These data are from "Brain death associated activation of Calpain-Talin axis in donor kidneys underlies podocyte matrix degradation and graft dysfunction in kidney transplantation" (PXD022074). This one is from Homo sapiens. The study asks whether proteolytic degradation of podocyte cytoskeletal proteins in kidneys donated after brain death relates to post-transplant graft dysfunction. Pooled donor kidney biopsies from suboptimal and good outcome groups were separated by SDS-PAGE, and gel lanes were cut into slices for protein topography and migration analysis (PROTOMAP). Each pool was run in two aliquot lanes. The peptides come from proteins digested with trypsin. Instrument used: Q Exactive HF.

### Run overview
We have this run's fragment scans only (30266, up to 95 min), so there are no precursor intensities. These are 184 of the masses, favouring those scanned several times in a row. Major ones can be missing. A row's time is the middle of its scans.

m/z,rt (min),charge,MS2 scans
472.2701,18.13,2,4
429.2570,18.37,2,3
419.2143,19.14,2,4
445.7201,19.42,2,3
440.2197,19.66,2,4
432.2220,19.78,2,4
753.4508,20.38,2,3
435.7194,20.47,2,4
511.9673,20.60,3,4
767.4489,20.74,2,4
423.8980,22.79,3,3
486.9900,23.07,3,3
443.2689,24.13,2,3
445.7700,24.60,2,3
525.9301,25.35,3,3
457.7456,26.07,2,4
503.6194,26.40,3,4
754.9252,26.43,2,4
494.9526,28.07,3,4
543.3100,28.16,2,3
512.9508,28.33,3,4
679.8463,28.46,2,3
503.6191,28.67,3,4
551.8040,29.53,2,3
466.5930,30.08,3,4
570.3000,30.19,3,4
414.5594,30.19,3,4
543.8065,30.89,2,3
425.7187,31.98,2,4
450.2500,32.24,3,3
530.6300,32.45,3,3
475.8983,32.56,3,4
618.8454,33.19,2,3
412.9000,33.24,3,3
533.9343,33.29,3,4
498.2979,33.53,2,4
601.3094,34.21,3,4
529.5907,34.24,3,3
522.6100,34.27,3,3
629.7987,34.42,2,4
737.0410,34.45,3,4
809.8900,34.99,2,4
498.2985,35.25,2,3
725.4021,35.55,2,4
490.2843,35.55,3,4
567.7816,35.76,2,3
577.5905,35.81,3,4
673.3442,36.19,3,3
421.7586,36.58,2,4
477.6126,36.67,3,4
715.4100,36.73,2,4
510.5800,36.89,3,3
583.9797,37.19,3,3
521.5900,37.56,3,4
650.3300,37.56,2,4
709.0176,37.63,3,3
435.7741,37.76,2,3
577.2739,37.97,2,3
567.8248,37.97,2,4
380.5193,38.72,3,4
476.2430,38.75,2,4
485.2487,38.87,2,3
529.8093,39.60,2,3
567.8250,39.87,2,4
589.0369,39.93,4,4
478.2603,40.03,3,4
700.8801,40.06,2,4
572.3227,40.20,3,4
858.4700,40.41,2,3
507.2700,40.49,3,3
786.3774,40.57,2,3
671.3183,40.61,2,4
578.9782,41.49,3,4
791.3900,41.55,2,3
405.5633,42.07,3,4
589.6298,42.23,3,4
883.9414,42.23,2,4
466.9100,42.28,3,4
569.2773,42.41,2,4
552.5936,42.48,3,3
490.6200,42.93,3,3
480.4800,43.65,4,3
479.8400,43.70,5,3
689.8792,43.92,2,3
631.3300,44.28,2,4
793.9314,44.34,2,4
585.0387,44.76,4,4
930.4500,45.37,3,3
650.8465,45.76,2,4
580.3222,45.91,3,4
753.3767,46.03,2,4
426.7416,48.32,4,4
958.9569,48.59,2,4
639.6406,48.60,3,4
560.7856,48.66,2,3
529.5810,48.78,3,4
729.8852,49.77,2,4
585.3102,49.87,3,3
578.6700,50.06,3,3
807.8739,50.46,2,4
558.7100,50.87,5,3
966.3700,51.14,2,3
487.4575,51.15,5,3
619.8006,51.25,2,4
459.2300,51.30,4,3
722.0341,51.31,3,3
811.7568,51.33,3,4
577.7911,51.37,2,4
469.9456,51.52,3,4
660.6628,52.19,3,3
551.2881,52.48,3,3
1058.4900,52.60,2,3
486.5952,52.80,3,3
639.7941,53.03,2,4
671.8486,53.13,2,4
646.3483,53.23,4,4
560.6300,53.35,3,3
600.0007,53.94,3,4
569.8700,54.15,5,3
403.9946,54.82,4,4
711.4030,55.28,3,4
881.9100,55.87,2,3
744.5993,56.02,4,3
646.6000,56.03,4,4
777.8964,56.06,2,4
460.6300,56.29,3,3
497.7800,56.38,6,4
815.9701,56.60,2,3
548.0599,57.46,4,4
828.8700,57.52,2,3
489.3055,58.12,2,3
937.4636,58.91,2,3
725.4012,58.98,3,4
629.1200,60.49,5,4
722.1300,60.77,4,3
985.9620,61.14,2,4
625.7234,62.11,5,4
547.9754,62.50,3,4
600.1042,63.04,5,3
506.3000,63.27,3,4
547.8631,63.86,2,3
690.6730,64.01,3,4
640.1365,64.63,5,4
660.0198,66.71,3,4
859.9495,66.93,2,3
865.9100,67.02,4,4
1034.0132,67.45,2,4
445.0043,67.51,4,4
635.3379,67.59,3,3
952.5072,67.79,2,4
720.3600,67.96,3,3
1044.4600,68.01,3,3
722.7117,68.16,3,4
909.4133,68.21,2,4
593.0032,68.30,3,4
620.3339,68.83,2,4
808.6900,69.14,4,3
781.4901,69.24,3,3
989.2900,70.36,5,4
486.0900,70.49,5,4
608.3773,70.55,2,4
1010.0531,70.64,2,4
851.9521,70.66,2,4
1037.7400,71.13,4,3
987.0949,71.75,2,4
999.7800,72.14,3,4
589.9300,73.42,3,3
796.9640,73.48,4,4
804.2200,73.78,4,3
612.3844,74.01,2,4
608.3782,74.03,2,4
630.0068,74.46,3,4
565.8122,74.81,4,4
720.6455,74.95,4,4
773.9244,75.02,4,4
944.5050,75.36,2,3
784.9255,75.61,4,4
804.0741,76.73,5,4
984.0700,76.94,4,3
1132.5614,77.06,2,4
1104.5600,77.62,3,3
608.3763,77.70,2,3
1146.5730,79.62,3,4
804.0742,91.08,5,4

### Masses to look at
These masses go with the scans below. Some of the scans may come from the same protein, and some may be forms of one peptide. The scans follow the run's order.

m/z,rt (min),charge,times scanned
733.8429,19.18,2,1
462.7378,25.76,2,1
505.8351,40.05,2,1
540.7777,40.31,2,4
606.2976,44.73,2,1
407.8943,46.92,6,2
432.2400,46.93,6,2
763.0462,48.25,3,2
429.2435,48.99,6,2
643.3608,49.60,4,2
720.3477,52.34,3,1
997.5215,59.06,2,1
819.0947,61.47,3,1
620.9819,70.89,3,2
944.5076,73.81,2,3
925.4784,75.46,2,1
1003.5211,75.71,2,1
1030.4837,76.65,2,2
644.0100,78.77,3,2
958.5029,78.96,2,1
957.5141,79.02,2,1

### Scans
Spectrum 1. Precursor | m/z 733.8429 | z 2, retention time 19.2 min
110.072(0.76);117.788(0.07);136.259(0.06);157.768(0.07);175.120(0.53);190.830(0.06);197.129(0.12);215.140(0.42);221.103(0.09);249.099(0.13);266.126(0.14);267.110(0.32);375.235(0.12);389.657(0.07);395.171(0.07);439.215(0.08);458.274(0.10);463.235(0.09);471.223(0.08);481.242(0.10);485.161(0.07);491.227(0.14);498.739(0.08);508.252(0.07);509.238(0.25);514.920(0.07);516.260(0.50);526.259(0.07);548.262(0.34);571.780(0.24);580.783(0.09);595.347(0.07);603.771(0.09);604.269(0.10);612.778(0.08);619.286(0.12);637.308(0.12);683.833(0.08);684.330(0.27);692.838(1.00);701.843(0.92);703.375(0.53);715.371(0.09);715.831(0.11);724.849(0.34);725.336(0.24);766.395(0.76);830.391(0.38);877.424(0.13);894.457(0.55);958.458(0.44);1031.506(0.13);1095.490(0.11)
Assignment: EIEHQGNHM(+15.99)TVR
Probability correct: 99%
From: Retinol-binding protein 5 (RBP5, P82980)
Peak labels:
110.072(0.76) = immonium H;117.788(0.07) = ?;136.259(0.06) = ?;157.768(0.07) = ?;175.120(0.53) = y1;190.830(0.06) = ?;197.129(0.12) = ?;215.140(0.42) = a2;221.103(0.09) = ?;249.099(0.13) = ?;266.126(0.14) = ?;267.110(0.32) = ?;375.235(0.12) = y3;389.657(0.07) = ?;395.171(0.07) = internal EHQ;439.215(0.08) = ?;458.274(0.10) = y4-CH4SO;463.235(0.09) = ?;471.223(0.08) = y8-NH3^2;481.242(0.10) = a4;485.161(0.07) = ?;491.227(0.14) = b4-H2O;498.739(0.08) = ?;508.252(0.07) = internal IEHQ;509.238(0.25) = b4;514.920(0.07) = ?;516.260(0.50) = y9-CH4SO^2;526.259(0.07) = ?;548.262(0.34) = y9^2;571.780(0.24) = ?;580.783(0.09) = y10-CH4SO^2;595.347(0.07) = ?;603.771(0.09) = y10-H2O^2;604.269(0.10) = y10-NH3^2;612.778(0.08) = y10^2;619.286(0.12) = b5-H2O;637.308(0.12) = ?;683.833(0.08) = ?;684.330(0.27) = ?;692.838(1.00) = ?;701.843(0.92) = parent-CH4SO^2;703.375(0.53) = ?;715.371(0.09) = ?;715.831(0.11) = ?;724.849(0.34) = parent-H2O^2;725.336(0.24) = parent-NH3^2;766.395(0.76) = y7-CH4SO;830.391(0.38) = y7;877.424(0.13) = ?;894.457(0.55) = y8-CH4SO;958.458(0.44) = y8;1031.506(0.13) = ?;1095.490(0.11) = y9

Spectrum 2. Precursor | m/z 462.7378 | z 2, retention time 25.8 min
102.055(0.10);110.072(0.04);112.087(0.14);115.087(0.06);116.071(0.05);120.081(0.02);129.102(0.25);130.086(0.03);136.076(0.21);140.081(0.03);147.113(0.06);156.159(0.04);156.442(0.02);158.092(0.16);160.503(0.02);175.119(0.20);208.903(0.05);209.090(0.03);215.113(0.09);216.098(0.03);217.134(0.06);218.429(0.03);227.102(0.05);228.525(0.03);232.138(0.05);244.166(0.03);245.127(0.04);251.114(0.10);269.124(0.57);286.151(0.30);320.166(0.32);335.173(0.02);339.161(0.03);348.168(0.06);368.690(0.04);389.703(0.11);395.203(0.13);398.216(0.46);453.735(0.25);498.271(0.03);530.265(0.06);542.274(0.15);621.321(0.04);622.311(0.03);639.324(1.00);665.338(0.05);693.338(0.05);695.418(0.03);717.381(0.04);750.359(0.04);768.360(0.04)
Assignment: ERPFYGR
Probability correct: 99%
From: Nucleoside diphosphate kinase 3 (NME3, Q13232)
Peak labels:
102.055(0.10) = a1;110.072(0.04) = ?;112.087(0.14) = immonium R-NH3;115.087(0.06) = ?;116.071(0.05) = ?;120.081(0.02) = immonium F;129.102(0.25) = ?;130.086(0.03) = ?;136.076(0.21) = immonium Y;140.081(0.03) = ?;147.113(0.06) = ?;156.159(0.04) = ?;156.442(0.02) = ?;158.092(0.16) = y1-NH3;160.503(0.02) = ?;175.119(0.20) = y1;208.903(0.05) = ?;209.090(0.03) = ?;215.113(0.09) = y2-NH3;216.098(0.03) = ?;217.134(0.06) = internal PF-CO;218.429(0.03) = ?;227.102(0.05) = ?;228.525(0.03) = ?;232.138(0.05) = y2;244.166(0.03) = ?;245.127(0.04) = internal PF;251.114(0.10) = ?;269.124(0.57) = b2-NH3;286.151(0.30) = b2;320.166(0.32) = y5^2;335.173(0.02) = ?;339.161(0.03) = ?;348.168(0.06) = ?;368.690(0.04) = ?;389.703(0.11) = y6-NH3^2;395.203(0.13) = y3;398.216(0.46) = y6^2;453.735(0.25) = parent-H2O^2;498.271(0.03) = ?;530.265(0.06) = ?;542.274(0.15) = y4;621.321(0.04) = ?;622.311(0.03) = ?;639.324(1.00) = y5;665.338(0.05) = a5;693.338(0.05) = b5;695.418(0.03) = ?;717.381(0.04) = ?;750.359(0.04) = b6;768.360(0.04) = ?

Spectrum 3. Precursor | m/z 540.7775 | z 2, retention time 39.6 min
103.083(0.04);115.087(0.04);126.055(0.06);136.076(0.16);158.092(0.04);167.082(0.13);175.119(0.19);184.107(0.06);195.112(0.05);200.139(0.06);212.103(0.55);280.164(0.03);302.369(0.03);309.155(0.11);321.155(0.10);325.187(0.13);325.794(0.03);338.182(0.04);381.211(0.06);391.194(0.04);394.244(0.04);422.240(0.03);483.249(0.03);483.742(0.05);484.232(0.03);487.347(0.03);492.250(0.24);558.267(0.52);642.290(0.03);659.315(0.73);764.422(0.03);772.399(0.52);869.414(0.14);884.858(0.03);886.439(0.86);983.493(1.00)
Assignment: PPNLTGYYR
Probability correct: 99%
From: Retinol-binding protein 5 (RBP5, P82980)
Peak labels:
103.083(0.04) = ?;115.087(0.04) = ?;126.055(0.06) = ?;136.076(0.16) = immonium Y;158.092(0.04) = y1-NH3;167.082(0.13) = ?;175.119(0.19) = y1;184.107(0.06) = internal PN-CO;195.112(0.05) = b2;200.139(0.06) = ?;212.103(0.55) = internal PN;280.164(0.03) = ?;302.369(0.03) = ?;309.155(0.11) = b3;321.155(0.10) = y2-NH3;325.187(0.13) = internal PNL;325.794(0.03) = ?;338.182(0.04) = y2;381.211(0.06) = ?;391.194(0.04) = ?;394.244(0.04) = a4;422.240(0.03) = b4;483.249(0.03) = y8-H2O^2;483.742(0.05) = y8-NH3^2;484.232(0.03) = ?;487.347(0.03) = ?;492.250(0.24) = y8^2;558.267(0.52) = y4;642.290(0.03) = y5-NH3;659.315(0.73) = y5;764.422(0.03) = ?;772.399(0.52) = y6;869.414(0.14) = y7-NH3;884.858(0.03) = ?;886.439(0.86) = y7;983.493(1.00) = y8

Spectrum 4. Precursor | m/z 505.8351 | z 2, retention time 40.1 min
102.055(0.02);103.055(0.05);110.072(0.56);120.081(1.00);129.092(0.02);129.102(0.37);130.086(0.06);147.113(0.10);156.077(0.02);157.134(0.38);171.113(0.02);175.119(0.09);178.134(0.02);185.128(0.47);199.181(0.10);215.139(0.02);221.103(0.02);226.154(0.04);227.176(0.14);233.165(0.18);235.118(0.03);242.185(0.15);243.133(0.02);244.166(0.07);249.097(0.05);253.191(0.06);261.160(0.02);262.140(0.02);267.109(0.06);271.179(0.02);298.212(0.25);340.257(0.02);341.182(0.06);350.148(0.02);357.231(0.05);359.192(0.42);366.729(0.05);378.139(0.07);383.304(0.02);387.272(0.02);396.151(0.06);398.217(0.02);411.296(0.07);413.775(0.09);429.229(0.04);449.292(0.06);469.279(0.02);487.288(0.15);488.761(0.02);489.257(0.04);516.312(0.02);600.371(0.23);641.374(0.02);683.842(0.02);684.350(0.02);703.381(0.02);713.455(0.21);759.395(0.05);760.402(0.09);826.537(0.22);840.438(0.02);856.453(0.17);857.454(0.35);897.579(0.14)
Assignment: IALLLKPDK
Probability correct: 99%
From: Retinol-binding protein 5 (RBP5, P82980)
Peak labels:
102.055(0.02) = ?;103.055(0.05) = ?;110.072(0.56) = ?;120.081(1.00) = ?;129.092(0.02) = ?;129.102(0.37) = y1-H2O;130.086(0.06) = y1-NH3;147.113(0.10) = y1;156.077(0.02) = ?;157.134(0.38) = a2;171.113(0.02) = ?;175.119(0.09) = ?;178.134(0.02) = ?;185.128(0.47) = b2;199.181(0.10) = internal LL-CO;215.139(0.02) = ?;221.103(0.02) = ?;226.154(0.04) = internal KP;227.176(0.14) = internal LL;233.165(0.18) = ?;235.118(0.03) = ?;242.185(0.15) = internal LK;243.133(0.02) = ?;244.166(0.07) = ?;249.097(0.05) = ?;253.191(0.06) = ?;261.160(0.02) = ?;262.140(0.02) = y2;267.109(0.06) = ?;271.179(0.02) = ?;298.212(0.25) = b3;340.257(0.02) = internal LLL;341.182(0.06) = y3-H2O;350.148(0.02) = ?;357.231(0.05) = y6^2;359.192(0.42) = y3;366.729(0.05) = ?;378.139(0.07) = ?;383.304(0.02) = a4;387.272(0.02) = ?;396.151(0.06) = ?;398.217(0.02) = ?;411.296(0.07) = b4;413.775(0.09) = y7^2;429.229(0.04) = ?;449.292(0.06) = y8^2;469.279(0.02) = y4-H2O;487.288(0.15) = y4;488.761(0.02) = ?;489.257(0.04) = ?;516.312(0.02) = ?;600.371(0.23) = y5;641.374(0.02) = ?;683.842(0.02) = ?;684.350(0.02) = ?;703.381(0.02) = ?;713.455(0.21) = y6;759.395(0.05) = ?;760.402(0.09) = ?;826.537(0.22) = y7;840.438(0.02) = ?;856.453(0.17) = ?;857.454(0.35) = ?;897.579(0.14) = y8
Probably mixed in: FLEEHPGGEEVLR/3 at m/z 504.59, with 175.12 is y1; 261.16 is b2; 387.27 is y3; 516.31 is y4; 759.40 is y7; 856.45 is y8

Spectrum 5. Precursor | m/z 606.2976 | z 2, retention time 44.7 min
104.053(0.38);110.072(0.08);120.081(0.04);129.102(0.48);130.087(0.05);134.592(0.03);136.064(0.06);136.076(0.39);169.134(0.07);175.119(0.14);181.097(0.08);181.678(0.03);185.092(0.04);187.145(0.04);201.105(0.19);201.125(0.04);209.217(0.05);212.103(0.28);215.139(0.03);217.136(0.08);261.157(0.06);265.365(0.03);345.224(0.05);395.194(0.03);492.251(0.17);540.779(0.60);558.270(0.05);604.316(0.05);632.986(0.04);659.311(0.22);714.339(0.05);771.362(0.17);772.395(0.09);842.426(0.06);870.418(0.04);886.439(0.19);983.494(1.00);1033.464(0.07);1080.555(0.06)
Compared with scan 3, this peptide measures about 131.04 Da heavier. The peaks in common include scan 3's y1, y4, y5, y6, y7, y8 and y8^2.
Assignment: MPPNLTGYYR
Probability correct: 99%
From: Retinol-binding protein 5 (RBP5, P82980)
Peak labels:
104.053(0.38) = immonium M;110.072(0.08) = ?;120.081(0.04) = ?;129.102(0.48) = ?;130.087(0.05) = ?;134.592(0.03) = ?;136.064(0.06) = ?;136.076(0.39) = immonium Y;169.134(0.07) = ?;175.119(0.14) = y1;181.097(0.08) = ?;181.678(0.03) = ?;185.092(0.04) = ?;187.145(0.04) = internal LT-CO;201.105(0.19) = a2;201.125(0.04) = ?;209.217(0.05) = ?;212.103(0.28) = internal PN;215.139(0.03) = internal LT;217.136(0.08) = ?;261.157(0.06) = ?;265.365(0.03) = ?;345.224(0.05) = ?;395.194(0.03) = ?;492.251(0.17) = y8^2;540.779(0.60) = y9^2;558.270(0.05) = y4;604.316(0.05) = ?;632.986(0.04) = ?;659.311(0.22) = y5;714.339(0.05) = ?;771.362(0.17) = ?;772.395(0.09) = y6;842.426(0.06) = ?;870.418(0.04) = ?;886.439(0.19) = y7;983.494(1.00) = y8;1033.464(0.07) = ?;1080.555(0.06) = y9

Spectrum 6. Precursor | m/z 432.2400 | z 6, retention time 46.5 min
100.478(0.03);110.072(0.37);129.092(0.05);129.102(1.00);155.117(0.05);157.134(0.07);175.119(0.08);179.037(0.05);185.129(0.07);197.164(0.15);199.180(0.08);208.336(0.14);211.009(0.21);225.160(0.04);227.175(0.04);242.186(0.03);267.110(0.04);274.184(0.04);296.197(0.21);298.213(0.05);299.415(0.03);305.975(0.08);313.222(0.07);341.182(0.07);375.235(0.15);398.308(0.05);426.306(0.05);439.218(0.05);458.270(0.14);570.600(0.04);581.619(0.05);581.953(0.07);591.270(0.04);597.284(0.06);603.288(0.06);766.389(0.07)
Assignment: KIALLLKPDKEIEHQGN(+0.98)HM(+15.99)TVR selected as M+1
Probability correct: 55%
Runners-up: KIALLLKPDKEIEHQGNHM(+15.99)TVR selected as M+2, probability 15%; KIALLLKPDKEIEHQ(+0.98)GNHM(+15.99)TVR selected as M+1, probability 15%
The 1 Da shift has two readings: isotope or deamidation.
From: Retinol-binding protein 5 (RBP5, P82980)
Peak labels for the first candidate:
100.478(0.03) = ?;110.072(0.37) = immonium H;129.092(0.05) = ?;129.102(1.00) = ?;155.117(0.05) = ?;157.134(0.07) = ?;175.119(0.08) = y1;179.037(0.05) = ?;185.129(0.07) = ?;197.164(0.15) = ?;199.180(0.08) = ?;208.336(0.14) = ?;211.009(0.21) = ?;225.160(0.04) = b2-NH3;227.175(0.04) = ?;242.186(0.03) = b2;267.110(0.04) = ?;274.184(0.04) = y2;296.197(0.21) = b3-NH3;298.213(0.05) = internal IAL;299.415(0.03) = ?;305.975(0.08) = ?;313.222(0.07) = b3;341.182(0.07) = internal KPD;375.235(0.15) = y3;398.308(0.05) = ?;426.306(0.05) = b4;439.218(0.05) = ?;458.270(0.14) = y4-CH4SO;570.600(0.04) = ?;581.619(0.05) = ?;581.953(0.07) = ?;591.270(0.04) = ?;597.284(0.06) = ?;603.288(0.06) = y15^3;766.389(0.07) = ?

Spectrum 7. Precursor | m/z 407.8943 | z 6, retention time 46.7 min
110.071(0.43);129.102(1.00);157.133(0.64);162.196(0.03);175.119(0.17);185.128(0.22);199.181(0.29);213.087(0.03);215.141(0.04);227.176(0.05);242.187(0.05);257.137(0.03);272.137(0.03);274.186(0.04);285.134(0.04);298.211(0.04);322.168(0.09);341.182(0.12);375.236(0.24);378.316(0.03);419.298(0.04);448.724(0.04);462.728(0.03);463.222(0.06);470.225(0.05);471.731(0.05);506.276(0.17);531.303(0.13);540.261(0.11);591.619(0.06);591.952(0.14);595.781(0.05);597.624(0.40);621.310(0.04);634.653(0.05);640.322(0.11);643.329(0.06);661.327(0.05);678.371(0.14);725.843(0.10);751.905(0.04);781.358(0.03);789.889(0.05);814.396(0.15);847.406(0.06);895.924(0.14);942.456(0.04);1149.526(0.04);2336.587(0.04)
Assignment: IALLLKPDKEIEHQGNHMTVR
Probability correct: 99%
From: Retinol-binding protein 5 (RBP5, P82980)
Peak labels:
110.071(0.43) = immonium H;129.102(1.00) = ?;157.133(0.64) = a2;162.196(0.03) = ?;175.119(0.17) = y1;185.128(0.22) = b2;199.181(0.29) = internal LL-CO;213.087(0.03) = internal PD;215.141(0.04) = ?;227.176(0.05) = internal LL;242.187(0.05) = internal LK;257.137(0.03) = ?;272.137(0.03) = y7^3;274.186(0.04) = y2;285.134(0.04) = ?;298.211(0.04) = b3;322.168(0.09) = y5^2;341.182(0.12) = internal KPD;375.236(0.24) = y3;378.316(0.03) = ?;419.298(0.04) = ?;448.724(0.04) = ?;462.728(0.03) = y8-H2O^2;463.222(0.06) = y8-NH3^2;470.225(0.05) = internal PDKE;471.731(0.05) = y8^2;506.276(0.17) = y4;531.303(0.13) = ?;540.261(0.11) = y9^2;591.619(0.06) = ?;591.952(0.14) = ?;595.781(0.05) = y10-H2O^2;597.624(0.40) = y15^3;621.310(0.04) = ?;634.653(0.05) = ?;640.322(0.11) = y16^3;643.329(0.06) = y5;661.327(0.05) = y11^2;678.371(0.14) = ?;725.843(0.10) = y12^2;751.905(0.04) = ?;781.358(0.03) = ?;789.889(0.05) = y13^2;814.396(0.15) = y7;847.406(0.06) = y14^2;895.924(0.14) = y15^2;942.456(0.04) = y8;1149.526(0.04) = ?;2336.587(0.04) = ?

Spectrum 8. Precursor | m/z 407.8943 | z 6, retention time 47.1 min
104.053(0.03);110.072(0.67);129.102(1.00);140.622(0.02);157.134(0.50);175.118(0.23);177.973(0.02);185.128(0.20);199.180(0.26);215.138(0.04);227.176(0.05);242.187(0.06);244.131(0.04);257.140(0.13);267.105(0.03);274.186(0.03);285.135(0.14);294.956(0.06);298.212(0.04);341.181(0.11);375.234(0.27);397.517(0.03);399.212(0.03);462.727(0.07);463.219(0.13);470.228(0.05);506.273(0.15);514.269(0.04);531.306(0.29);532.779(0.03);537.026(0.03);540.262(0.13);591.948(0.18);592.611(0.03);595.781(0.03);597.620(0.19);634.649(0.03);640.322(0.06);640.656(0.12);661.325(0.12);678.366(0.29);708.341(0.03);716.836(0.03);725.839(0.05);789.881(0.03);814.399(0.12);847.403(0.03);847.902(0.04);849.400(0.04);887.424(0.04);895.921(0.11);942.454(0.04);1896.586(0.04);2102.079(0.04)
Same precursor as scan 7 and at about the same time. Recurring here: scan 7's y9^2, y11^2, y12^2, y13^2, y14^2, y15^2, y15^3 and y16^3.
Assignment: IALLLKPDKEIEHQGNHMTVR
Probability correct: 99%
From: Retinol-binding protein 5 (RBP5, P82980)
Peak labels:
104.053(0.03) = immonium M;110.072(0.67) = immonium H;129.102(1.00) = ?;140.622(0.02) = ?;157.134(0.50) = a2;175.118(0.23) = y1;177.973(0.02) = ?;185.128(0.20) = b2;199.180(0.26) = internal LL-CO;215.138(0.04) = ?;227.176(0.05) = internal LL;242.187(0.06) = internal LK;244.131(0.04) = internal DK;257.140(0.13) = ?;267.105(0.03) = internal EH;274.186(0.03) = y2;285.135(0.14) = ?;294.956(0.06) = ?;298.212(0.04) = b3;341.181(0.11) = internal KPD;375.234(0.27) = y3;397.517(0.03) = ?;399.212(0.03) = ?;462.727(0.07) = y8-H2O^2;463.219(0.13) = y8-NH3^2;470.228(0.05) = ?;506.273(0.15) = y4;514.269(0.04) = ?;531.306(0.29) = ?;532.779(0.03) = ?;537.026(0.03) = ?;540.262(0.13) = y9^2;591.948(0.18) = ?;592.611(0.03) = ?;595.781(0.03) = y10-H2O^2;597.620(0.19) = y15^3;634.649(0.03) = ?;640.322(0.06) = y16^3;640.656(0.12) = y16^3 iso1;661.325(0.12) = y11^2;678.366(0.29) = ?;708.341(0.03) = ?;716.836(0.03) = y12-H2O^2;725.839(0.05) = y12^2;789.881(0.03) = y13^2;814.399(0.12) = y7;847.403(0.03) = y14^2;847.902(0.04) = y14^2 iso1;849.400(0.04) = ?;887.424(0.04) = y15-NH3^2;895.921(0.11) = y15^2;942.454(0.04) = y8;1896.586(0.04) = ?;2102.079(0.04) = ?

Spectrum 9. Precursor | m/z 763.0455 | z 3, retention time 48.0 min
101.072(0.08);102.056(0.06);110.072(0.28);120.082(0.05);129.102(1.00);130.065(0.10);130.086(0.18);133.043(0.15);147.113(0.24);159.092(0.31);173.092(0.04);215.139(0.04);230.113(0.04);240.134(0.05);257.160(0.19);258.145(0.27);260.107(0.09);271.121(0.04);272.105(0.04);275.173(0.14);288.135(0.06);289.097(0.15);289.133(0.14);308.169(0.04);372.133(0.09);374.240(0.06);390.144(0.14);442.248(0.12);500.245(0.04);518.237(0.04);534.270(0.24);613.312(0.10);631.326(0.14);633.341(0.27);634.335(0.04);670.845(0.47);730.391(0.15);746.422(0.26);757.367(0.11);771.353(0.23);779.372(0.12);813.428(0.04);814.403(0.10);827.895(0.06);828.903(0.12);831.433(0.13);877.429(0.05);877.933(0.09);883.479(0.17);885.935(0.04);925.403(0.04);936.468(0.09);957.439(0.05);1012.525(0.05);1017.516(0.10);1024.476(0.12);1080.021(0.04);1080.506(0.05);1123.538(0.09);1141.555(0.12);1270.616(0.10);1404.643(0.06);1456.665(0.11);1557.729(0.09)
Assignment: KC(+57.02)QTIVTWEEEHLVC(+57.02)VQK
Probability correct: 99%
From: Retinol-binding protein 5 (RBP5, P82980)
Peak labels:
101.072(0.08) = immonium Q;102.056(0.06) = immonium E;110.072(0.28) = immonium H;120.082(0.05) = ?;129.102(1.00) = y1-H2O;130.065(0.10) = ?;130.086(0.18) = y1-NH3;133.043(0.15) = immonium C(cam);147.113(0.24) = y1;159.092(0.31) = immonium W;173.092(0.04) = ?;215.139(0.04) = internal TI;230.113(0.04) = internal QT;240.134(0.05) = ?;257.160(0.19) = y2-H2O;258.145(0.27) = y2-NH3;260.107(0.09) = internal VC(+57.02);271.121(0.04) = b2-H2O;272.105(0.04) = b2-NH3;275.173(0.14) = y2;288.135(0.06) = internal TW;289.097(0.15) = internal C(+57.02)Q;289.133(0.14) = b2;308.169(0.04) = ?;372.133(0.09) = internal C(+57.02)QT-H2O;374.240(0.06) = y3;390.144(0.14) = internal C(+57.02)QT;442.248(0.12) = y7^2;500.245(0.04) = ?;518.237(0.04) = b4;534.270(0.24) = y4;613.312(0.10) = b5-H2O;631.326(0.14) = b5;633.341(0.27) = y5;634.335(0.04) = ?;670.845(0.47) = ?;730.391(0.15) = b6;746.422(0.26) = y6;757.367(0.11) = parent-NH3^3;771.353(0.23) = b12^2;779.372(0.12) = y12^2;813.428(0.04) = b7-H2O;814.403(0.10) = b7-NH3;827.895(0.06) = b13^2;828.903(0.12) = y13^2;831.433(0.13) = b7;877.429(0.05) = b14^2;877.933(0.09) = b14^2 iso1;883.479(0.17) = y7;885.935(0.04) = ?;925.403(0.04) = ?;936.468(0.09) = ?;957.439(0.05) = b15^2;1012.525(0.05) = y8;1017.516(0.10) = b8;1024.476(0.12) = ?;1080.021(0.04) = y17^2;1080.506(0.05) = ?;1123.538(0.09) = y9-H2O;1141.555(0.12) = y9;1270.616(0.10) = y10;1404.643(0.06) = b11;1456.665(0.11) = y11;1557.729(0.09) = y12

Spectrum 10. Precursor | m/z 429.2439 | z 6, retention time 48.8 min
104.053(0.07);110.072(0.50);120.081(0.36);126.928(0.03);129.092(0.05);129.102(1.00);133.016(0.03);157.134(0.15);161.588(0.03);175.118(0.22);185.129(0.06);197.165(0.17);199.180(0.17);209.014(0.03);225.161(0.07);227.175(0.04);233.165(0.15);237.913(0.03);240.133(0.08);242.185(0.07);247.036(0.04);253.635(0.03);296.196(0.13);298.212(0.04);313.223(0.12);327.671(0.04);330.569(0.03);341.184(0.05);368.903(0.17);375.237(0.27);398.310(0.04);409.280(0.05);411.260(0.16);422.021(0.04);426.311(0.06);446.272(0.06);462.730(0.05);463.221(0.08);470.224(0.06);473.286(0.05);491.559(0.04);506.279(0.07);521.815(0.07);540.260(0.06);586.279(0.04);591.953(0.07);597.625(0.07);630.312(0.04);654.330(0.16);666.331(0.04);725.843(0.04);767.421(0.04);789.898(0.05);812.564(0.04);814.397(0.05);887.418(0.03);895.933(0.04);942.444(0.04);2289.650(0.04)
Against scan 7, this peptide measures about 128.10 Da heavier. Shared peaks include that scan's y4, y7, y8, y9^2, y12^2, y13^2, y15^2 and y15^3. Shifted by that mass: that scan's b2 to 313.22 (b3 here), b3 to 426.31 (b4 here).
Assignment: KIALLLKPDKEIEHQGNHMTVR
Probability correct: 99%
From: Retinol-binding protein 5 (RBP5, P82980)
Peak labels:
104.053(0.07) = immonium M;110.072(0.50) = immonium H;120.081(0.36) = ?;126.928(0.03) = ?;129.092(0.05) = ?;129.102(1.00) = ?;133.016(0.03) = ?;157.134(0.15) = ?;161.588(0.03) = ?;175.118(0.22) = y1;185.129(0.06) = ?;197.165(0.17) = ?;199.180(0.17) = ?;209.014(0.03) = ?;225.161(0.07) = b2-NH3;227.175(0.04) = ?;233.165(0.15) = ?;237.913(0.03) = ?;240.133(0.08) = ?;242.185(0.07) = b2;247.036(0.04) = ?;253.635(0.03) = ?;296.196(0.13) = b3-NH3;298.212(0.04) = internal IAL;313.223(0.12) = b3;327.671(0.04) = ?;330.569(0.03) = ?;341.184(0.05) = internal KPD;368.903(0.17) = ?;375.237(0.27) = y3;398.310(0.04) = a4;409.280(0.05) = b4-NH3;411.260(0.16) = ?;422.021(0.04) = ?;426.311(0.06) = b4;446.272(0.06) = ?;462.730(0.05) = y8-H2O^2;463.221(0.08) = y8-NH3^2;470.224(0.06) = internal PDKE;473.286(0.05) = ?;491.559(0.04) = ?;506.279(0.07) = y4;521.815(0.07) = ?;540.260(0.06) = y9^2;586.279(0.04) = ?;591.953(0.07) = ?;597.625(0.07) = y15^3;630.312(0.04) = ?;654.330(0.16) = ?;666.331(0.04) = ?;725.843(0.04) = y12^2;767.421(0.04) = ?;789.898(0.05) = y13^2;812.564(0.04) = ?;814.397(0.05) = y7;887.418(0.03) = y15-NH3^2;895.933(0.04) = y15^2;942.444(0.04) = y8;2289.650(0.04) = ?

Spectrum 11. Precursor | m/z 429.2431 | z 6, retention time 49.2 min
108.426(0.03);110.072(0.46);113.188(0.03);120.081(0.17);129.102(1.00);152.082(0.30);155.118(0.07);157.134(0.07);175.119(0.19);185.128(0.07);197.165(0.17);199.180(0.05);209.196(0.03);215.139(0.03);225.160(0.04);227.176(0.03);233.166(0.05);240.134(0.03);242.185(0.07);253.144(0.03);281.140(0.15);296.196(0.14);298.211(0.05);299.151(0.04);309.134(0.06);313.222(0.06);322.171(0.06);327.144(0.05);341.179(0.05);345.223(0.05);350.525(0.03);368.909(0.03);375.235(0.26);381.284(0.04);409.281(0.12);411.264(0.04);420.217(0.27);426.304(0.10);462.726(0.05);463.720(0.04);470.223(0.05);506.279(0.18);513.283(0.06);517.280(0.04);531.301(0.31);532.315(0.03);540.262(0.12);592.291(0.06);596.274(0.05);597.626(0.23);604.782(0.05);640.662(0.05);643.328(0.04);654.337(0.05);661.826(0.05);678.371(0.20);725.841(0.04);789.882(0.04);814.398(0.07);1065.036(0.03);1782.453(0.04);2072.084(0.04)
The same precursor as scan 10 and at about the same time. Shared peaks include scan 10's y1, y3, y4, y7, y9^2, y12^2, y13^2 and y15^3.
Assignment: KIALLLKPDKEIEHQGNHMTVR
Probability correct: 99%
From: Retinol-binding protein 5 (RBP5, P82980)
Peak labels:
108.426(0.03) = ?;110.072(0.46) = immonium H;113.188(0.03) = ?;120.081(0.17) = ?;129.102(1.00) = ?;152.082(0.30) = ?;155.118(0.07) = ?;157.134(0.07) = ?;175.119(0.19) = y1;185.128(0.07) = ?;197.165(0.17) = ?;199.180(0.05) = ?;209.196(0.03) = ?;215.139(0.03) = ?;225.160(0.04) = b2-NH3;227.176(0.03) = ?;233.166(0.05) = ?;240.134(0.03) = ?;242.185(0.07) = b2;253.144(0.03) = ?;281.140(0.15) = ?;296.196(0.14) = b3-NH3;298.211(0.05) = internal IAL;299.151(0.04) = ?;309.134(0.06) = ?;313.222(0.06) = b3;322.171(0.06) = y5^2;327.144(0.05) = ?;341.179(0.05) = internal KPD;345.223(0.05) = ?;350.525(0.03) = ?;368.909(0.03) = ?;375.235(0.26) = y3;381.284(0.04) = ?;409.281(0.12) = b4-NH3;411.264(0.04) = ?;420.217(0.27) = ?;426.304(0.10) = b4;462.726(0.05) = y8-H2O^2;463.720(0.04) = ?;470.223(0.05) = internal PDKE;506.279(0.18) = y4;513.283(0.06) = ?;517.280(0.04) = ?;531.301(0.31) = ?;532.315(0.03) = ?;540.262(0.12) = y9^2;592.291(0.06) = ?;596.274(0.05) = y10-NH3^2;597.626(0.23) = y15^3;604.782(0.05) = y10^2;640.662(0.05) = ?;643.328(0.04) = y5;654.337(0.05) = ?;661.826(0.05) = ?;678.371(0.20) = ?;725.841(0.04) = y12^2;789.882(0.04) = y13^2;814.398(0.07) = y7;1065.036(0.03) = ?;1782.453(0.04) = ?;2072.084(0.04) = ?

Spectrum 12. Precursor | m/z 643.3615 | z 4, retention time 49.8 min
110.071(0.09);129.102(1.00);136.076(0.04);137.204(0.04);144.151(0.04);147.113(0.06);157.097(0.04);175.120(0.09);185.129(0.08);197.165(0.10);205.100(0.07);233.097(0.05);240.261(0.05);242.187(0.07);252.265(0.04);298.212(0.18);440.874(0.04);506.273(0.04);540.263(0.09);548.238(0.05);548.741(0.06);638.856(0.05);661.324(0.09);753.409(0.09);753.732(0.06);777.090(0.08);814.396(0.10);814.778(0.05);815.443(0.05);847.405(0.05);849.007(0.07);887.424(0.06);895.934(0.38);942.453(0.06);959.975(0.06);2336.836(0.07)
The same neutral mass as scan 11, at another charge. Recurring here: that scan's b2, y1, y4, y7 and y9^2.
Assignment: KIALLLKPDKEIEHQGNHMTVR
Probability correct: 99%
From: Retinol-binding protein 5 (RBP5, P82980)
Peak labels:
110.071(0.09) = immonium H;129.102(1.00) = ?;136.076(0.04) = ?;137.204(0.04) = ?;144.151(0.04) = ?;147.113(0.06) = ?;157.097(0.04) = ?;175.120(0.09) = y1;185.129(0.08) = ?;197.165(0.10) = ?;205.100(0.07) = ?;233.097(0.05) = ?;240.261(0.05) = ?;242.187(0.07) = b2;252.265(0.04) = ?;298.212(0.18) = internal IAL;440.874(0.04) = ?;506.273(0.04) = y4;540.263(0.09) = y9^2;548.238(0.05) = ?;548.741(0.06) = ?;638.856(0.05) = parent-H2O^4;661.324(0.09) = y11^2;753.409(0.09) = y19^3;753.732(0.06) = ?;777.090(0.08) = y20^3;814.396(0.10) = y7;814.778(0.05) = y21^3;815.443(0.05) = ?;847.405(0.05) = y14^2;849.007(0.07) = ?;887.424(0.06) = y15-NH3^2;895.934(0.38) = y15^2;942.453(0.06) = y8;959.975(0.06) = y16^2;2336.836(0.07) = ?

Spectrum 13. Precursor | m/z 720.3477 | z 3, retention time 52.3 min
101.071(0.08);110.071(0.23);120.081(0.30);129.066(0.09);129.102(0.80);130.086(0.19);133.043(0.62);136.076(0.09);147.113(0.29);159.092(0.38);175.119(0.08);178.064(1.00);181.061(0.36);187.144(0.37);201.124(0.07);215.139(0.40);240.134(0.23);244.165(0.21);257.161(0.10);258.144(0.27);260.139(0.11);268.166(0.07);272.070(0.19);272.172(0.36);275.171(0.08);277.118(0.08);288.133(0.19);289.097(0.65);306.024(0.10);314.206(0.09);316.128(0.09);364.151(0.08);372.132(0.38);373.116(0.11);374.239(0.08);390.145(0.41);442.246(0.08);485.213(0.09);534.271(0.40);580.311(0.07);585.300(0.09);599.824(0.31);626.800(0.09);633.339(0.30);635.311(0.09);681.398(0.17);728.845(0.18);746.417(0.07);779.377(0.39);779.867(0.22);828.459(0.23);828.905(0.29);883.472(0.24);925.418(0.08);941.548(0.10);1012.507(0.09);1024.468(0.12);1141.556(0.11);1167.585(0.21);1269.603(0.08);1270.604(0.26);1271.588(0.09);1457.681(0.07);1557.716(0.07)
Compared with scan 9, the neutral mass is about 128.09 Da lighter. Shared peaks include scan 9's y7, y7^2, y8, y9, y10, y12, y12^2 and y13^2. Moved by the same mass: that scan's b4 to 390.15 (b3 here).
Assignment: C(+57.02)QTIVTWEEEHLVC(+57.02)VQK
Probability correct: 99%
From: Retinol-binding protein 5 (RBP5, P82980)
Peak labels:
101.071(0.08) = immonium Q;110.071(0.23) = immonium H;120.081(0.30) = ?;129.066(0.09) = ?;129.102(0.80) = y1-H2O;130.086(0.19) = y1-NH3;133.043(0.62) = a1;136.076(0.09) = ?;147.113(0.29) = y1;159.092(0.38) = immonium W;175.119(0.08) = ?;178.064(1.00) = ?;181.061(0.36) = ?;187.144(0.37) = internal TI-CO;201.124(0.07) = internal VT;215.139(0.40) = internal TI;240.134(0.23) = ?;244.165(0.21) = ?;257.161(0.10) = y2-H2O;258.144(0.27) = y2-NH3;260.139(0.11) = internal TW-CO;268.166(0.07) = ?;272.070(0.19) = b2-NH3;272.172(0.36) = ?;275.171(0.08) = y2;277.118(0.08) = ?;288.133(0.19) = internal TW;289.097(0.65) = b2;306.024(0.10) = ?;314.206(0.09) = internal TIV;316.128(0.09) = internal WE;364.151(0.08) = ?;372.132(0.38) = b3-H2O;373.116(0.11) = b3-NH3;374.239(0.08) = y3;390.145(0.41) = b3;442.246(0.08) = y7^2;485.213(0.09) = b4-H2O;534.271(0.40) = y4;580.311(0.07) = ?;585.300(0.09) = ?;599.824(0.31) = ?;626.800(0.09) = y10-H2O^2;633.339(0.30) = y5;635.311(0.09) = ?;681.398(0.17) = ?;728.845(0.18) = y11^2;746.417(0.07) = y6;779.377(0.39) = y12^2;779.867(0.22) = ?;828.459(0.23) = ?;828.905(0.29) = y13^2;883.472(0.24) = y7;925.418(0.08) = ?;941.548(0.10) = ?;1012.507(0.09) = y8;1024.468(0.12) = ?;1141.556(0.11) = y9;1167.585(0.21) = ?;1269.603(0.08) = ?;1270.604(0.26) = y10;1271.588(0.09) = ?;1457.681(0.07) = ?;1557.716(0.07) = y12

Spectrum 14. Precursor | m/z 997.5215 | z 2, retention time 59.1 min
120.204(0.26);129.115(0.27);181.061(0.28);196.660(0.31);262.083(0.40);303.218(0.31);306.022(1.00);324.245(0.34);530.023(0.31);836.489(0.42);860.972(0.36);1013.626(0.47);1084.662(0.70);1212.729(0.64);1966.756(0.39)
Assignment: NM(+15.99)EDYLQALNISLAVRK
Probability correct: 90%
From: Retinol-binding protein 5 (RBP5, P82980)
Peak labels:
120.204(0.26) = ?;129.115(0.27) = immonium R;181.061(0.28) = ?;196.660(0.31) = ?;262.083(0.40) = b2;303.218(0.31) = y2;306.022(1.00) = ?;324.245(0.34) = ?;530.023(0.31) = ?;836.489(0.42) = ?;860.972(0.36) = ?;1013.626(0.47) = ?;1084.662(0.70) = y10;1212.729(0.64) = y11;1966.756(0.39) = ?

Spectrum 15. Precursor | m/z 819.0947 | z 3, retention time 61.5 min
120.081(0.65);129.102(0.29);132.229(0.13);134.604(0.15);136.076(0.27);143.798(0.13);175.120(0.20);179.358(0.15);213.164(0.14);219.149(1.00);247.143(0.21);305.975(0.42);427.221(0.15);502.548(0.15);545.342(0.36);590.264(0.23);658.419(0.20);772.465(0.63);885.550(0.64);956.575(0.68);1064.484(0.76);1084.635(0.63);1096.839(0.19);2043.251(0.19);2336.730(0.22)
Assignment: FVSQKNM(+15.99)EDYLQALNISLAVR
Probability correct: 90%
From: Retinol-binding protein 5 (RBP5, P82980)
Peak labels:
120.081(0.65) = immonium F;129.102(0.29) = ?;132.229(0.13) = ?;134.604(0.15) = ?;136.076(0.27) = immonium Y;143.798(0.13) = ?;175.120(0.20) = y1;179.358(0.15) = ?;213.164(0.14) = ?;219.149(1.00) = a2;247.143(0.21) = b2;305.975(0.42) = ?;427.221(0.15) = ?;502.548(0.15) = ?;545.342(0.36) = y5;590.264(0.23) = ?;658.419(0.20) = y6;772.465(0.63) = y7;885.550(0.64) = y8;956.575(0.68) = y9;1064.484(0.76) = ?;1084.635(0.63) = y10;1096.839(0.19) = ?;2043.251(0.19) = ?;2336.730(0.22) = ?

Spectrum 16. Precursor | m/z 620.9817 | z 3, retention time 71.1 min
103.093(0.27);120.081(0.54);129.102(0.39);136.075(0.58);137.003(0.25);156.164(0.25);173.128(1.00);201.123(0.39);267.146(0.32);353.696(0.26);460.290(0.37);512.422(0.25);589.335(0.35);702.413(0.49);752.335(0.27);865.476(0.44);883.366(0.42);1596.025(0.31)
Assignment: HWLEGEMLYLELTAR
Probability correct: 90%
From: Retinol-binding protein 5 (RBP5, P82980)
Peak labels:
103.093(0.27) = ?;120.081(0.54) = ?;129.102(0.39) = ?;136.075(0.58) = immonium Y;137.003(0.25) = ?;156.164(0.25) = ?;173.128(1.00) = ?;201.123(0.39) = ?;267.146(0.32) = ?;353.696(0.26) = ?;460.290(0.37) = y4;512.422(0.25) = ?;589.335(0.35) = y5;702.413(0.49) = y6;752.335(0.27) = b6;865.476(0.44) = y7;883.366(0.42) = b7;1596.025(0.31) = ?

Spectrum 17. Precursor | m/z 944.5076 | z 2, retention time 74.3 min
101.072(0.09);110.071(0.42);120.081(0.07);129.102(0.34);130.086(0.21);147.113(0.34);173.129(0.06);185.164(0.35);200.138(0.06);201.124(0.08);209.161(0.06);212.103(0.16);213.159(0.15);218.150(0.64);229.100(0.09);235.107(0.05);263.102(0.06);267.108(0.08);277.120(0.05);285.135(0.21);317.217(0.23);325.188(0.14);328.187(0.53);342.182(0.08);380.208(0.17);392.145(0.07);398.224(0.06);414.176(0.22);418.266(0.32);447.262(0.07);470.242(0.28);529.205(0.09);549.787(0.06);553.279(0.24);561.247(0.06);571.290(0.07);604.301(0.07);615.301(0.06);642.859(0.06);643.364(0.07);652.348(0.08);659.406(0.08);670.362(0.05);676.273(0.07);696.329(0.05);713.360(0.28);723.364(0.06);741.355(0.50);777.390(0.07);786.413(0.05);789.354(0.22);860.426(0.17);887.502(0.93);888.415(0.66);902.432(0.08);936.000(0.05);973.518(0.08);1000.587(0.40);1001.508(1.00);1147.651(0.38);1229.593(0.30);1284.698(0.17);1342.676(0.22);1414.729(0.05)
Assignment: VLDFEHFLPMLQTVAK
Probability correct: 99%
From: Myosin light polypeptide 6 (MYL6, P60660)
Peak labels:
101.072(0.09) = immonium Q;110.071(0.42) = immonium H;120.081(0.07) = immonium F;129.102(0.34) = y1-H2O;130.086(0.21) = y1-NH3;147.113(0.34) = y1;173.129(0.06) = ?;185.164(0.35) = a2;200.138(0.06) = y2-H2O;201.124(0.08) = y2-NH3;209.161(0.06) = ?;212.103(0.16) = ?;213.159(0.15) = b2;218.150(0.64) = y2;229.100(0.09) = internal PM;235.107(0.05) = internal DF-CO;263.102(0.06) = internal DF;267.108(0.08) = internal EH;277.120(0.05) = internal FE;285.135(0.21) = internal HF;317.217(0.23) = y3;325.188(0.14) = ?;328.187(0.53) = b3;342.182(0.08) = internal LPM;380.208(0.17) = ?;392.145(0.07) = internal DFE;398.224(0.06) = ?;414.176(0.22) = internal FEH;418.266(0.32) = y4;447.262(0.07) = ?;470.242(0.28) = internal PMLQ;529.205(0.09) = internal DFEH;549.787(0.06) = b9^2;553.279(0.24) = ?;561.247(0.06) = internal FEHF;571.290(0.07) = internal PMLQT;604.301(0.07) = b5;615.301(0.06) = b10^2;642.859(0.06) = y11^2;643.364(0.07) = y11^2 iso1;652.348(0.08) = ?;659.406(0.08) = y6;670.362(0.05) = internal PMLQTV;676.273(0.07) = ?;696.329(0.05) = ?;713.360(0.28) = a6;723.364(0.06) = ?;741.355(0.50) = b6;777.390(0.07) = b13-H2O^2;786.413(0.05) = ?;789.354(0.22) = ?;860.426(0.17) = a7;887.502(0.93) = y8;888.415(0.66) = b7;902.432(0.08) = ?;936.000(0.05) = parent-NH3^2;973.518(0.08) = a8;1000.587(0.40) = y9;1001.508(1.00) = b8;1147.651(0.38) = y10;1229.593(0.30) = b10;1284.698(0.17) = y11;1342.676(0.22) = b11;1414.729(0.05) = ?

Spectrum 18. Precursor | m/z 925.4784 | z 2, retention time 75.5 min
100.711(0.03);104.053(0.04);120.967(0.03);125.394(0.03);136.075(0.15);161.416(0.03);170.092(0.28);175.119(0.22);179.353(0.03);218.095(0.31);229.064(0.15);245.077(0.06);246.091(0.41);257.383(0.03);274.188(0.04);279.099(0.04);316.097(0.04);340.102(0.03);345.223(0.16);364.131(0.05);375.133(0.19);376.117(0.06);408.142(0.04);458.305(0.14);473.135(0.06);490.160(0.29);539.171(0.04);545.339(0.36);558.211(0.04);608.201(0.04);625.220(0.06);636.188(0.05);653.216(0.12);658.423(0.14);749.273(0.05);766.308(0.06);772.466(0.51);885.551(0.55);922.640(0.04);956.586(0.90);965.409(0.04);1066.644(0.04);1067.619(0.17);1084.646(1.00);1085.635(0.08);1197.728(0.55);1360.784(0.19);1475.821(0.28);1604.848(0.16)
Compared with scan 15, the neutral mass is about 605.32 Da lighter. Recurring here: that scan's y1, y5, y6, y7, y8, y9 and y10.
Assignment: NMEDYLQALNISLAVR
Probability correct: 99%
From: Retinol-binding protein 5 (RBP5, P82980)
Peak labels:
100.711(0.03) = ?;104.053(0.04) = immonium M;120.967(0.03) = ?;125.394(0.03) = ?;136.075(0.15) = immonium Y;161.416(0.03) = ?;170.092(0.28) = ?;175.119(0.22) = y1;179.353(0.03) = ?;218.095(0.31) = a2;229.064(0.15) = b2-NH3;245.077(0.06) = internal ED;246.091(0.41) = b2;257.383(0.03) = ?;274.188(0.04) = y2;279.099(0.04) = internal DY;316.097(0.04) = ?;340.102(0.03) = ?;345.223(0.16) = y3;364.131(0.05) = ?;375.133(0.19) = b3;376.117(0.06) = internal MED;408.142(0.04) = internal EDY;458.305(0.14) = y4;473.135(0.06) = b4-NH3;490.160(0.29) = b4;539.171(0.04) = ?;545.339(0.36) = y5;558.211(0.04) = ?;608.201(0.04) = ?;625.220(0.06) = ?;636.188(0.05) = ?;653.216(0.12) = ?;658.423(0.14) = y6;749.273(0.05) = b6-NH3;766.308(0.06) = b6;772.466(0.51) = y7;885.551(0.55) = y8;922.640(0.04) = ?;956.586(0.90) = y9;965.409(0.04) = b8;1066.644(0.04) = y10-H2O;1067.619(0.17) = y10-NH3;1084.646(1.00) = y10;1085.635(0.08) = ?;1197.728(0.55) = y11;1360.784(0.19) = y12;1475.821(0.28) = y13;1604.848(0.16) = y14

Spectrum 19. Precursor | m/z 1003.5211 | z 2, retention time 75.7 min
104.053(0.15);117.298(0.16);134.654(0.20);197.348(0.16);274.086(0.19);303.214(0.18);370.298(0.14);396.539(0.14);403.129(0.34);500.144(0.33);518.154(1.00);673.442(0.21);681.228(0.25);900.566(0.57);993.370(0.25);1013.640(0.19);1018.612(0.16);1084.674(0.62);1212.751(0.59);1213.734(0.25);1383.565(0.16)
Relative to scan 14, the neutral mass is about 12.00 Da heavier. Recurring here: that scan's y2, y10 and y11. Shifted by that mass: that scan's b2 to 274.09.
Assignment: (+27.99)-NMEDYLQALNISLAVRK
Probability correct: 90%
From: Retinol-binding protein 5 (RBP5, P82980)
Peak labels:
104.053(0.15) = immonium M;117.298(0.16) = ?;134.654(0.20) = ?;197.348(0.16) = ?;274.086(0.19) = b2;303.214(0.18) = y2;370.298(0.14) = ?;396.539(0.14) = ?;403.129(0.34) = b3;500.144(0.33) = b4-H2O;518.154(1.00) = b4;673.442(0.21) = y6;681.228(0.25) = b5;900.566(0.57) = y8;993.370(0.25) = ?;1013.640(0.19) = y9;1018.612(0.16) = ?;1084.674(0.62) = y10;1212.751(0.59) = y11;1213.734(0.25) = ?;1383.565(0.16) = ?

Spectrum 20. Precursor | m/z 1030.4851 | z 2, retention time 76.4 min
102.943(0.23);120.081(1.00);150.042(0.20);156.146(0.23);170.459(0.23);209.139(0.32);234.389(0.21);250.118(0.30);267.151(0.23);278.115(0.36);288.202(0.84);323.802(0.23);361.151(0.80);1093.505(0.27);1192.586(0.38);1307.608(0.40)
Assignment: NYTVQFDVGVEFEEDLR
Probability correct: 90%
From: Retinol-binding protein 5 (RBP5, P82980)
Peak labels:
102.943(0.23) = ?;120.081(1.00) = immonium F;150.042(0.20) = ?;156.146(0.23) = ?;170.459(0.23) = ?;209.139(0.32) = ?;234.389(0.21) = ?;250.118(0.30) = a2;267.151(0.23) = ?;278.115(0.36) = b2;288.202(0.84) = y2;323.802(0.23) = ?;361.151(0.80) = b3-H2O;1093.505(0.27) = y9;1192.586(0.38) = y10;1307.608(0.40) = y11

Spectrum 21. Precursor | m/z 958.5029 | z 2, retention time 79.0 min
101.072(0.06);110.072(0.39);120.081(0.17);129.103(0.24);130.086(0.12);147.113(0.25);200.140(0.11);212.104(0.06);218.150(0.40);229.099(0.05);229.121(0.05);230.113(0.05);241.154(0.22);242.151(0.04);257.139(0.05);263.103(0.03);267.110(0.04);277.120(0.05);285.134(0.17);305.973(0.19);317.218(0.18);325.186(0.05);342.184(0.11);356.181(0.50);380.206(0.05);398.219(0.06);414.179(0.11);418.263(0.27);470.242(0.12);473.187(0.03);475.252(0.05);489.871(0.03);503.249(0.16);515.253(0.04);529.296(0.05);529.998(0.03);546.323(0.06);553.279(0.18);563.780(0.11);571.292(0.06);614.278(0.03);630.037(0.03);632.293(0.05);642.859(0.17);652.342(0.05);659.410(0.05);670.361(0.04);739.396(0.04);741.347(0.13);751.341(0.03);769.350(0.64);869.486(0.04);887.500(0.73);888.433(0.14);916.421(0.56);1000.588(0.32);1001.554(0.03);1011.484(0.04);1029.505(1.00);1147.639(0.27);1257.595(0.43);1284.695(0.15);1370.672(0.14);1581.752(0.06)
Compared with scan 17, this peptide measures about 27.99 Da heavier. The peaks in common include scan 17's y3, y4, y6, y8, y9, y10, y11 and y11^2. Shifted by that mass: scan 17's b2 to 241.15, b3 to 356.18, b5 to 632.29, b6 to 769.35, b7 to 916.42.
Assignment: (+27.99)-VLDFEHFLPMLQTVAK
Probability correct: 90%
From: Myosin light polypeptide 6 (MYL6, P60660)
Peak labels:
101.072(0.06) = immonium Q;110.072(0.39) = immonium H;120.081(0.17) = immonium F;129.103(0.24) = y1-H2O;130.086(0.12) = y1-NH3;147.113(0.25) = y1;200.140(0.11) = y2-H2O;212.104(0.06) = internal QT-H2O;218.150(0.40) = y2;229.099(0.05) = internal PM;229.121(0.05) = ?;230.113(0.05) = internal QT;241.154(0.22) = b2;242.151(0.04) = internal LQ;257.139(0.05) = internal HF-CO;263.103(0.03) = internal DF;267.110(0.04) = internal EH;277.120(0.05) = internal FE;285.134(0.17) = internal HF;305.973(0.19) = ?;317.218(0.18) = y3;325.186(0.05) = ?;342.184(0.11) = internal LPM;356.181(0.50) = b3;380.206(0.05) = ?;398.219(0.06) = internal HFL;414.179(0.11) = internal FEH;418.263(0.27) = y4;470.242(0.12) = internal PMLQ;473.187(0.03) = ?;475.252(0.05) = a4;489.871(0.03) = ?;503.249(0.16) = b4;515.253(0.04) = b8^2;529.296(0.05) = y5-NH3;529.998(0.03) = ?;546.323(0.06) = y5;553.279(0.18) = ?;563.780(0.11) = b9^2;571.292(0.06) = internal PMLQT;614.278(0.03) = b5-H2O;630.037(0.03) = ?;632.293(0.05) = b5;642.859(0.17) = y11^2;652.342(0.05) = ?;659.410(0.05) = y6;670.361(0.04) = internal PMLQTV;739.396(0.04) = ?;741.347(0.13) = ?;751.341(0.03) = b6-H2O;769.350(0.64) = b6;869.486(0.04) = y8-H2O;887.500(0.73) = y8;888.433(0.14) = ?;916.421(0.56) = b7;1000.588(0.32) = y9;1001.554(0.03) = ?;1011.484(0.04) = b8-H2O;1029.505(1.00) = b8;1147.639(0.27) = y10;1257.595(0.43) = b10;1284.695(0.15) = y11;1370.672(0.14) = b11;1581.752(0.06) = ?

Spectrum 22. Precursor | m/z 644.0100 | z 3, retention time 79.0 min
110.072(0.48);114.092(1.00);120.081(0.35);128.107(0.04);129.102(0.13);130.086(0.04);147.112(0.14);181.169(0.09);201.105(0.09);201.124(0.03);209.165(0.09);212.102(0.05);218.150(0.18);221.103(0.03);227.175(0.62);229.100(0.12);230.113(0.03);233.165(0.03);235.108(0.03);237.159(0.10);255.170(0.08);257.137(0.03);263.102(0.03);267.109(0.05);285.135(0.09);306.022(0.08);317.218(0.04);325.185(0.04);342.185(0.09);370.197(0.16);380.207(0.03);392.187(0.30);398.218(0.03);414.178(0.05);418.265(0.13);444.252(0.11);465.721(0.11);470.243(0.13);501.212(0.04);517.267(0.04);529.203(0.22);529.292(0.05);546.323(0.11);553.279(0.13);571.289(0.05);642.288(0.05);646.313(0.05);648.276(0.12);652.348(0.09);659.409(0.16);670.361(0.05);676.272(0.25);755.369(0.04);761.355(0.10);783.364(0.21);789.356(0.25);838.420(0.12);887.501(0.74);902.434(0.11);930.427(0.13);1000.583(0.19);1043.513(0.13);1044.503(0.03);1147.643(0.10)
Compared with scan 17, the neutral mass is about 42.01 Da heavier. Recurring here: scan 17's y1, y2, y3, y4, y6, y8, y9 and y10. Moved by the same mass: scan 17's b2 to 255.17, b3 to 370.20, b5 to 646.31, b6 to 783.36, b7 to 930.43.
Assignment: (+42.01)-VLDFEHFLPMLQTVAK
Probability correct: 85%
From: Myosin light polypeptide 6 (MYL6, P60660)
Peak labels:
110.072(0.48) = immonium H;114.092(1.00) = a1;120.081(0.35) = immonium F;128.107(0.04) = ?;129.102(0.13) = y1-H2O;130.086(0.04) = y1-NH3;147.112(0.14) = y1;181.169(0.09) = ?;201.105(0.09) = internal PM-CO;201.124(0.03) = y2-NH3;209.165(0.09) = ?;212.102(0.05) = internal QT-H2O;218.150(0.18) = y2;221.103(0.03) = ?;227.175(0.62) = a2;229.100(0.12) = internal PM;230.113(0.03) = internal QT;233.165(0.03) = ?;235.108(0.03) = internal DF-CO;237.159(0.10) = b2-H2O;255.170(0.08) = b2;257.137(0.03) = internal HF-CO;263.102(0.03) = internal DF;267.109(0.05) = internal EH;285.135(0.09) = internal HF;306.022(0.08) = ?;317.218(0.04) = y3;325.185(0.04) = ?;342.185(0.09) = internal LPM;370.197(0.16) = b3;380.207(0.03) = ?;392.187(0.30) = b6^2;398.218(0.03) = internal HFL;414.178(0.05) = internal FEH;418.265(0.13) = y4;444.252(0.11) = y8^2;465.721(0.11) = b7^2;470.243(0.13) = internal PMLQ;501.212(0.04) = ?;517.267(0.04) = b4;529.203(0.22) = internal DFEH;529.292(0.05) = y5-NH3;546.323(0.11) = y5;553.279(0.13) = ?;571.289(0.05) = internal PMLQT;642.288(0.05) = ?;646.313(0.05) = b5;648.276(0.12) = ?;652.348(0.09) = ?;659.409(0.16) = y6;670.361(0.05) = internal PMLQTV;676.272(0.25) = ?;755.369(0.04) = a6;761.355(0.10) = ?;783.364(0.21) = b6;789.356(0.25) = ?;838.420(0.12) = y14^2;887.501(0.74) = y8;902.434(0.11) = a7;930.427(0.13) = b7;1000.583(0.19) = y9;1043.513(0.13) = b8;1044.503(0.03) = ?;1147.643(0.10) = y10

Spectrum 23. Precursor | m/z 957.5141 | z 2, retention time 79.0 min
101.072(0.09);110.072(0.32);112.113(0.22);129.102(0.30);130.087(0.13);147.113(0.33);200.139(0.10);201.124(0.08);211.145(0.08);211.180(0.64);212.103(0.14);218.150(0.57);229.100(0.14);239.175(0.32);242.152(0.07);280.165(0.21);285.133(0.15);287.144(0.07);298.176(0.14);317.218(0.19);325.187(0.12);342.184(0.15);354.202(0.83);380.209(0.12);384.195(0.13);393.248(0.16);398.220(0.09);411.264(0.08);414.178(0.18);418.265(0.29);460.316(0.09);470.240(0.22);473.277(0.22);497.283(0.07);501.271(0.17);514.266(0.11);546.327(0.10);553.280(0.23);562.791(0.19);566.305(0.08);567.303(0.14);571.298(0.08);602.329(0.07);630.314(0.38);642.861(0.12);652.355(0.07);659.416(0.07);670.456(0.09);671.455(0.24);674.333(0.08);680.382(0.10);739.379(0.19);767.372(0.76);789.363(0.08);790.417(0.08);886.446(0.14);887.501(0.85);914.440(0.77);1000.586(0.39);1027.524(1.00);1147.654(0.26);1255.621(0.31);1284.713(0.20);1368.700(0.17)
Compared with scan 17, this peptide measures about 26.01 Da heavier. The peaks in common include that scan's y2, y3, y4, y8, y9, y10, y11 and y11^2. Shifted by that mass: that scan's b2 to 239.18, b3 to 354.20, b5 to 630.31, b6 to 767.37, b7 to 914.44.
Assignment: (+26.02)-VLDFEHFLPMLQTVAK
Probability correct: 90%
From: Myosin light polypeptide 6 (MYL6, P60660)
Peak labels:
101.072(0.09) = immonium Q;110.072(0.32) = immonium H;112.113(0.22) = ?;129.102(0.30) = y1-H2O;130.087(0.13) = y1-NH3;147.113(0.33) = y1;200.139(0.10) = y2-H2O;201.124(0.08) = y2-NH3;211.145(0.08) = internal LP;211.180(0.64) = a2;212.103(0.14) = ?;218.150(0.57) = y2;229.100(0.14) = internal PM;239.175(0.32) = b2;242.152(0.07) = internal LQ;280.165(0.21) = ?;285.133(0.15) = internal HF;287.144(0.07) = ?;298.176(0.14) = ?;317.218(0.19) = y3;325.187(0.12) = ?;342.184(0.15) = internal LPM;354.202(0.83) = b3;380.209(0.12) = ?;384.195(0.13) = ?;393.248(0.16) = ?;398.220(0.09) = internal HFL;411.264(0.08) = ?;414.178(0.18) = internal FEH;418.265(0.29) = y4;460.316(0.09) = ?;470.240(0.22) = internal PMLQ;473.277(0.22) = a4;497.283(0.07) = ?;501.271(0.17) = b4;514.266(0.11) = b8^2;546.327(0.10) = y5;553.280(0.23) = ?;562.791(0.19) = b9^2;566.305(0.08) = ?;567.303(0.14) = ?;571.298(0.08) = ?;602.329(0.07) = ?;630.314(0.38) = b5;642.861(0.12) = y11^2;652.355(0.07) = ?;659.416(0.07) = ?;670.456(0.09) = ?;671.455(0.24) = ?;674.333(0.08) = ?;680.382(0.10) = ?;739.379(0.19) = a6;767.372(0.76) = b6;789.363(0.08) = ?;790.417(0.08) = ?;886.446(0.14) = a7;887.501(0.85) = y8;914.440(0.77) = b7;1000.586(0.39) = y9;1027.524(1.00) = b8;1147.654(0.26) = y10;1255.621(0.31) = b10;1284.713(0.20) = y11;1368.700(0.17) = b11

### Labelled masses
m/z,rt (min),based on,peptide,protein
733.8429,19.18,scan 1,EIEHQGNHM(+15.99)TVR,RBP5
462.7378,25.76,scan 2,ERPFYGR,NME3
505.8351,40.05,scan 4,IALLLKPDK,RBP5
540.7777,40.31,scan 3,PPNLTGYYR,RBP5
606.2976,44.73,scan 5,MPPNLTGYYR,RBP5
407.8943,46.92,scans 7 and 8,IALLLKPDKEIEHQGNHMTVR,RBP5
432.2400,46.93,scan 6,KIALLLKPDKEIEHQGN(+0.98)HM(+15.99)TVR selected as M+1 (uncertain),RBP5
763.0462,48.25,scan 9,KC(+57.02)QTIVTWEEEHLVC(+57.02)VQK,RBP5
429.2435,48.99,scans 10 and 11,KIALLLKPDKEIEHQGNHMTVR,RBP5
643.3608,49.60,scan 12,KIALLLKPDKEIEHQGNHMTVR,RBP5
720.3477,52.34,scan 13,C(+57.02)QTIVTWEEEHLVC(+57.02)VQK,RBP5
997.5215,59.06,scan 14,NM(+15.99)EDYLQALNISLAVRK,RBP5
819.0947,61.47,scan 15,FVSQKNM(+15.99)EDYLQALNISLAVR,RBP5
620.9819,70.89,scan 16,HWLEGEMLYLELTAR,RBP5
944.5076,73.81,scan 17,VLDFEHFLPMLQTVAK,MYL6
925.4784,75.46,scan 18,NMEDYLQALNISLAVR,RBP5
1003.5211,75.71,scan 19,(+27.99)-NMEDYLQALNISLAVRK,RBP5
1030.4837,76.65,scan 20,NYTVQFDVGVEFEEDLR,RBP5
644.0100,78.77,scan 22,(+42.01)-VLDFEHFLPMLQTVAK,MYL6
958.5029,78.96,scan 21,(+27.99)-VLDFEHFLPMLQTVAK,MYL6
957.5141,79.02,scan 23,(+26.02)-VLDFEHFLPMLQTVAK,MYL6

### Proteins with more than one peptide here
- Scans 1, 3, 4, 5, 6, 7, 8, 9, 10, 11, 12, 13, 14, 15, 16, 18, 19 and 20: 13 peptides of Retinol-binding protein 5 (RBP5, P82980). These scans cover residues 1-53, 60-76, 82-99 and 109-123 of its 135 residues.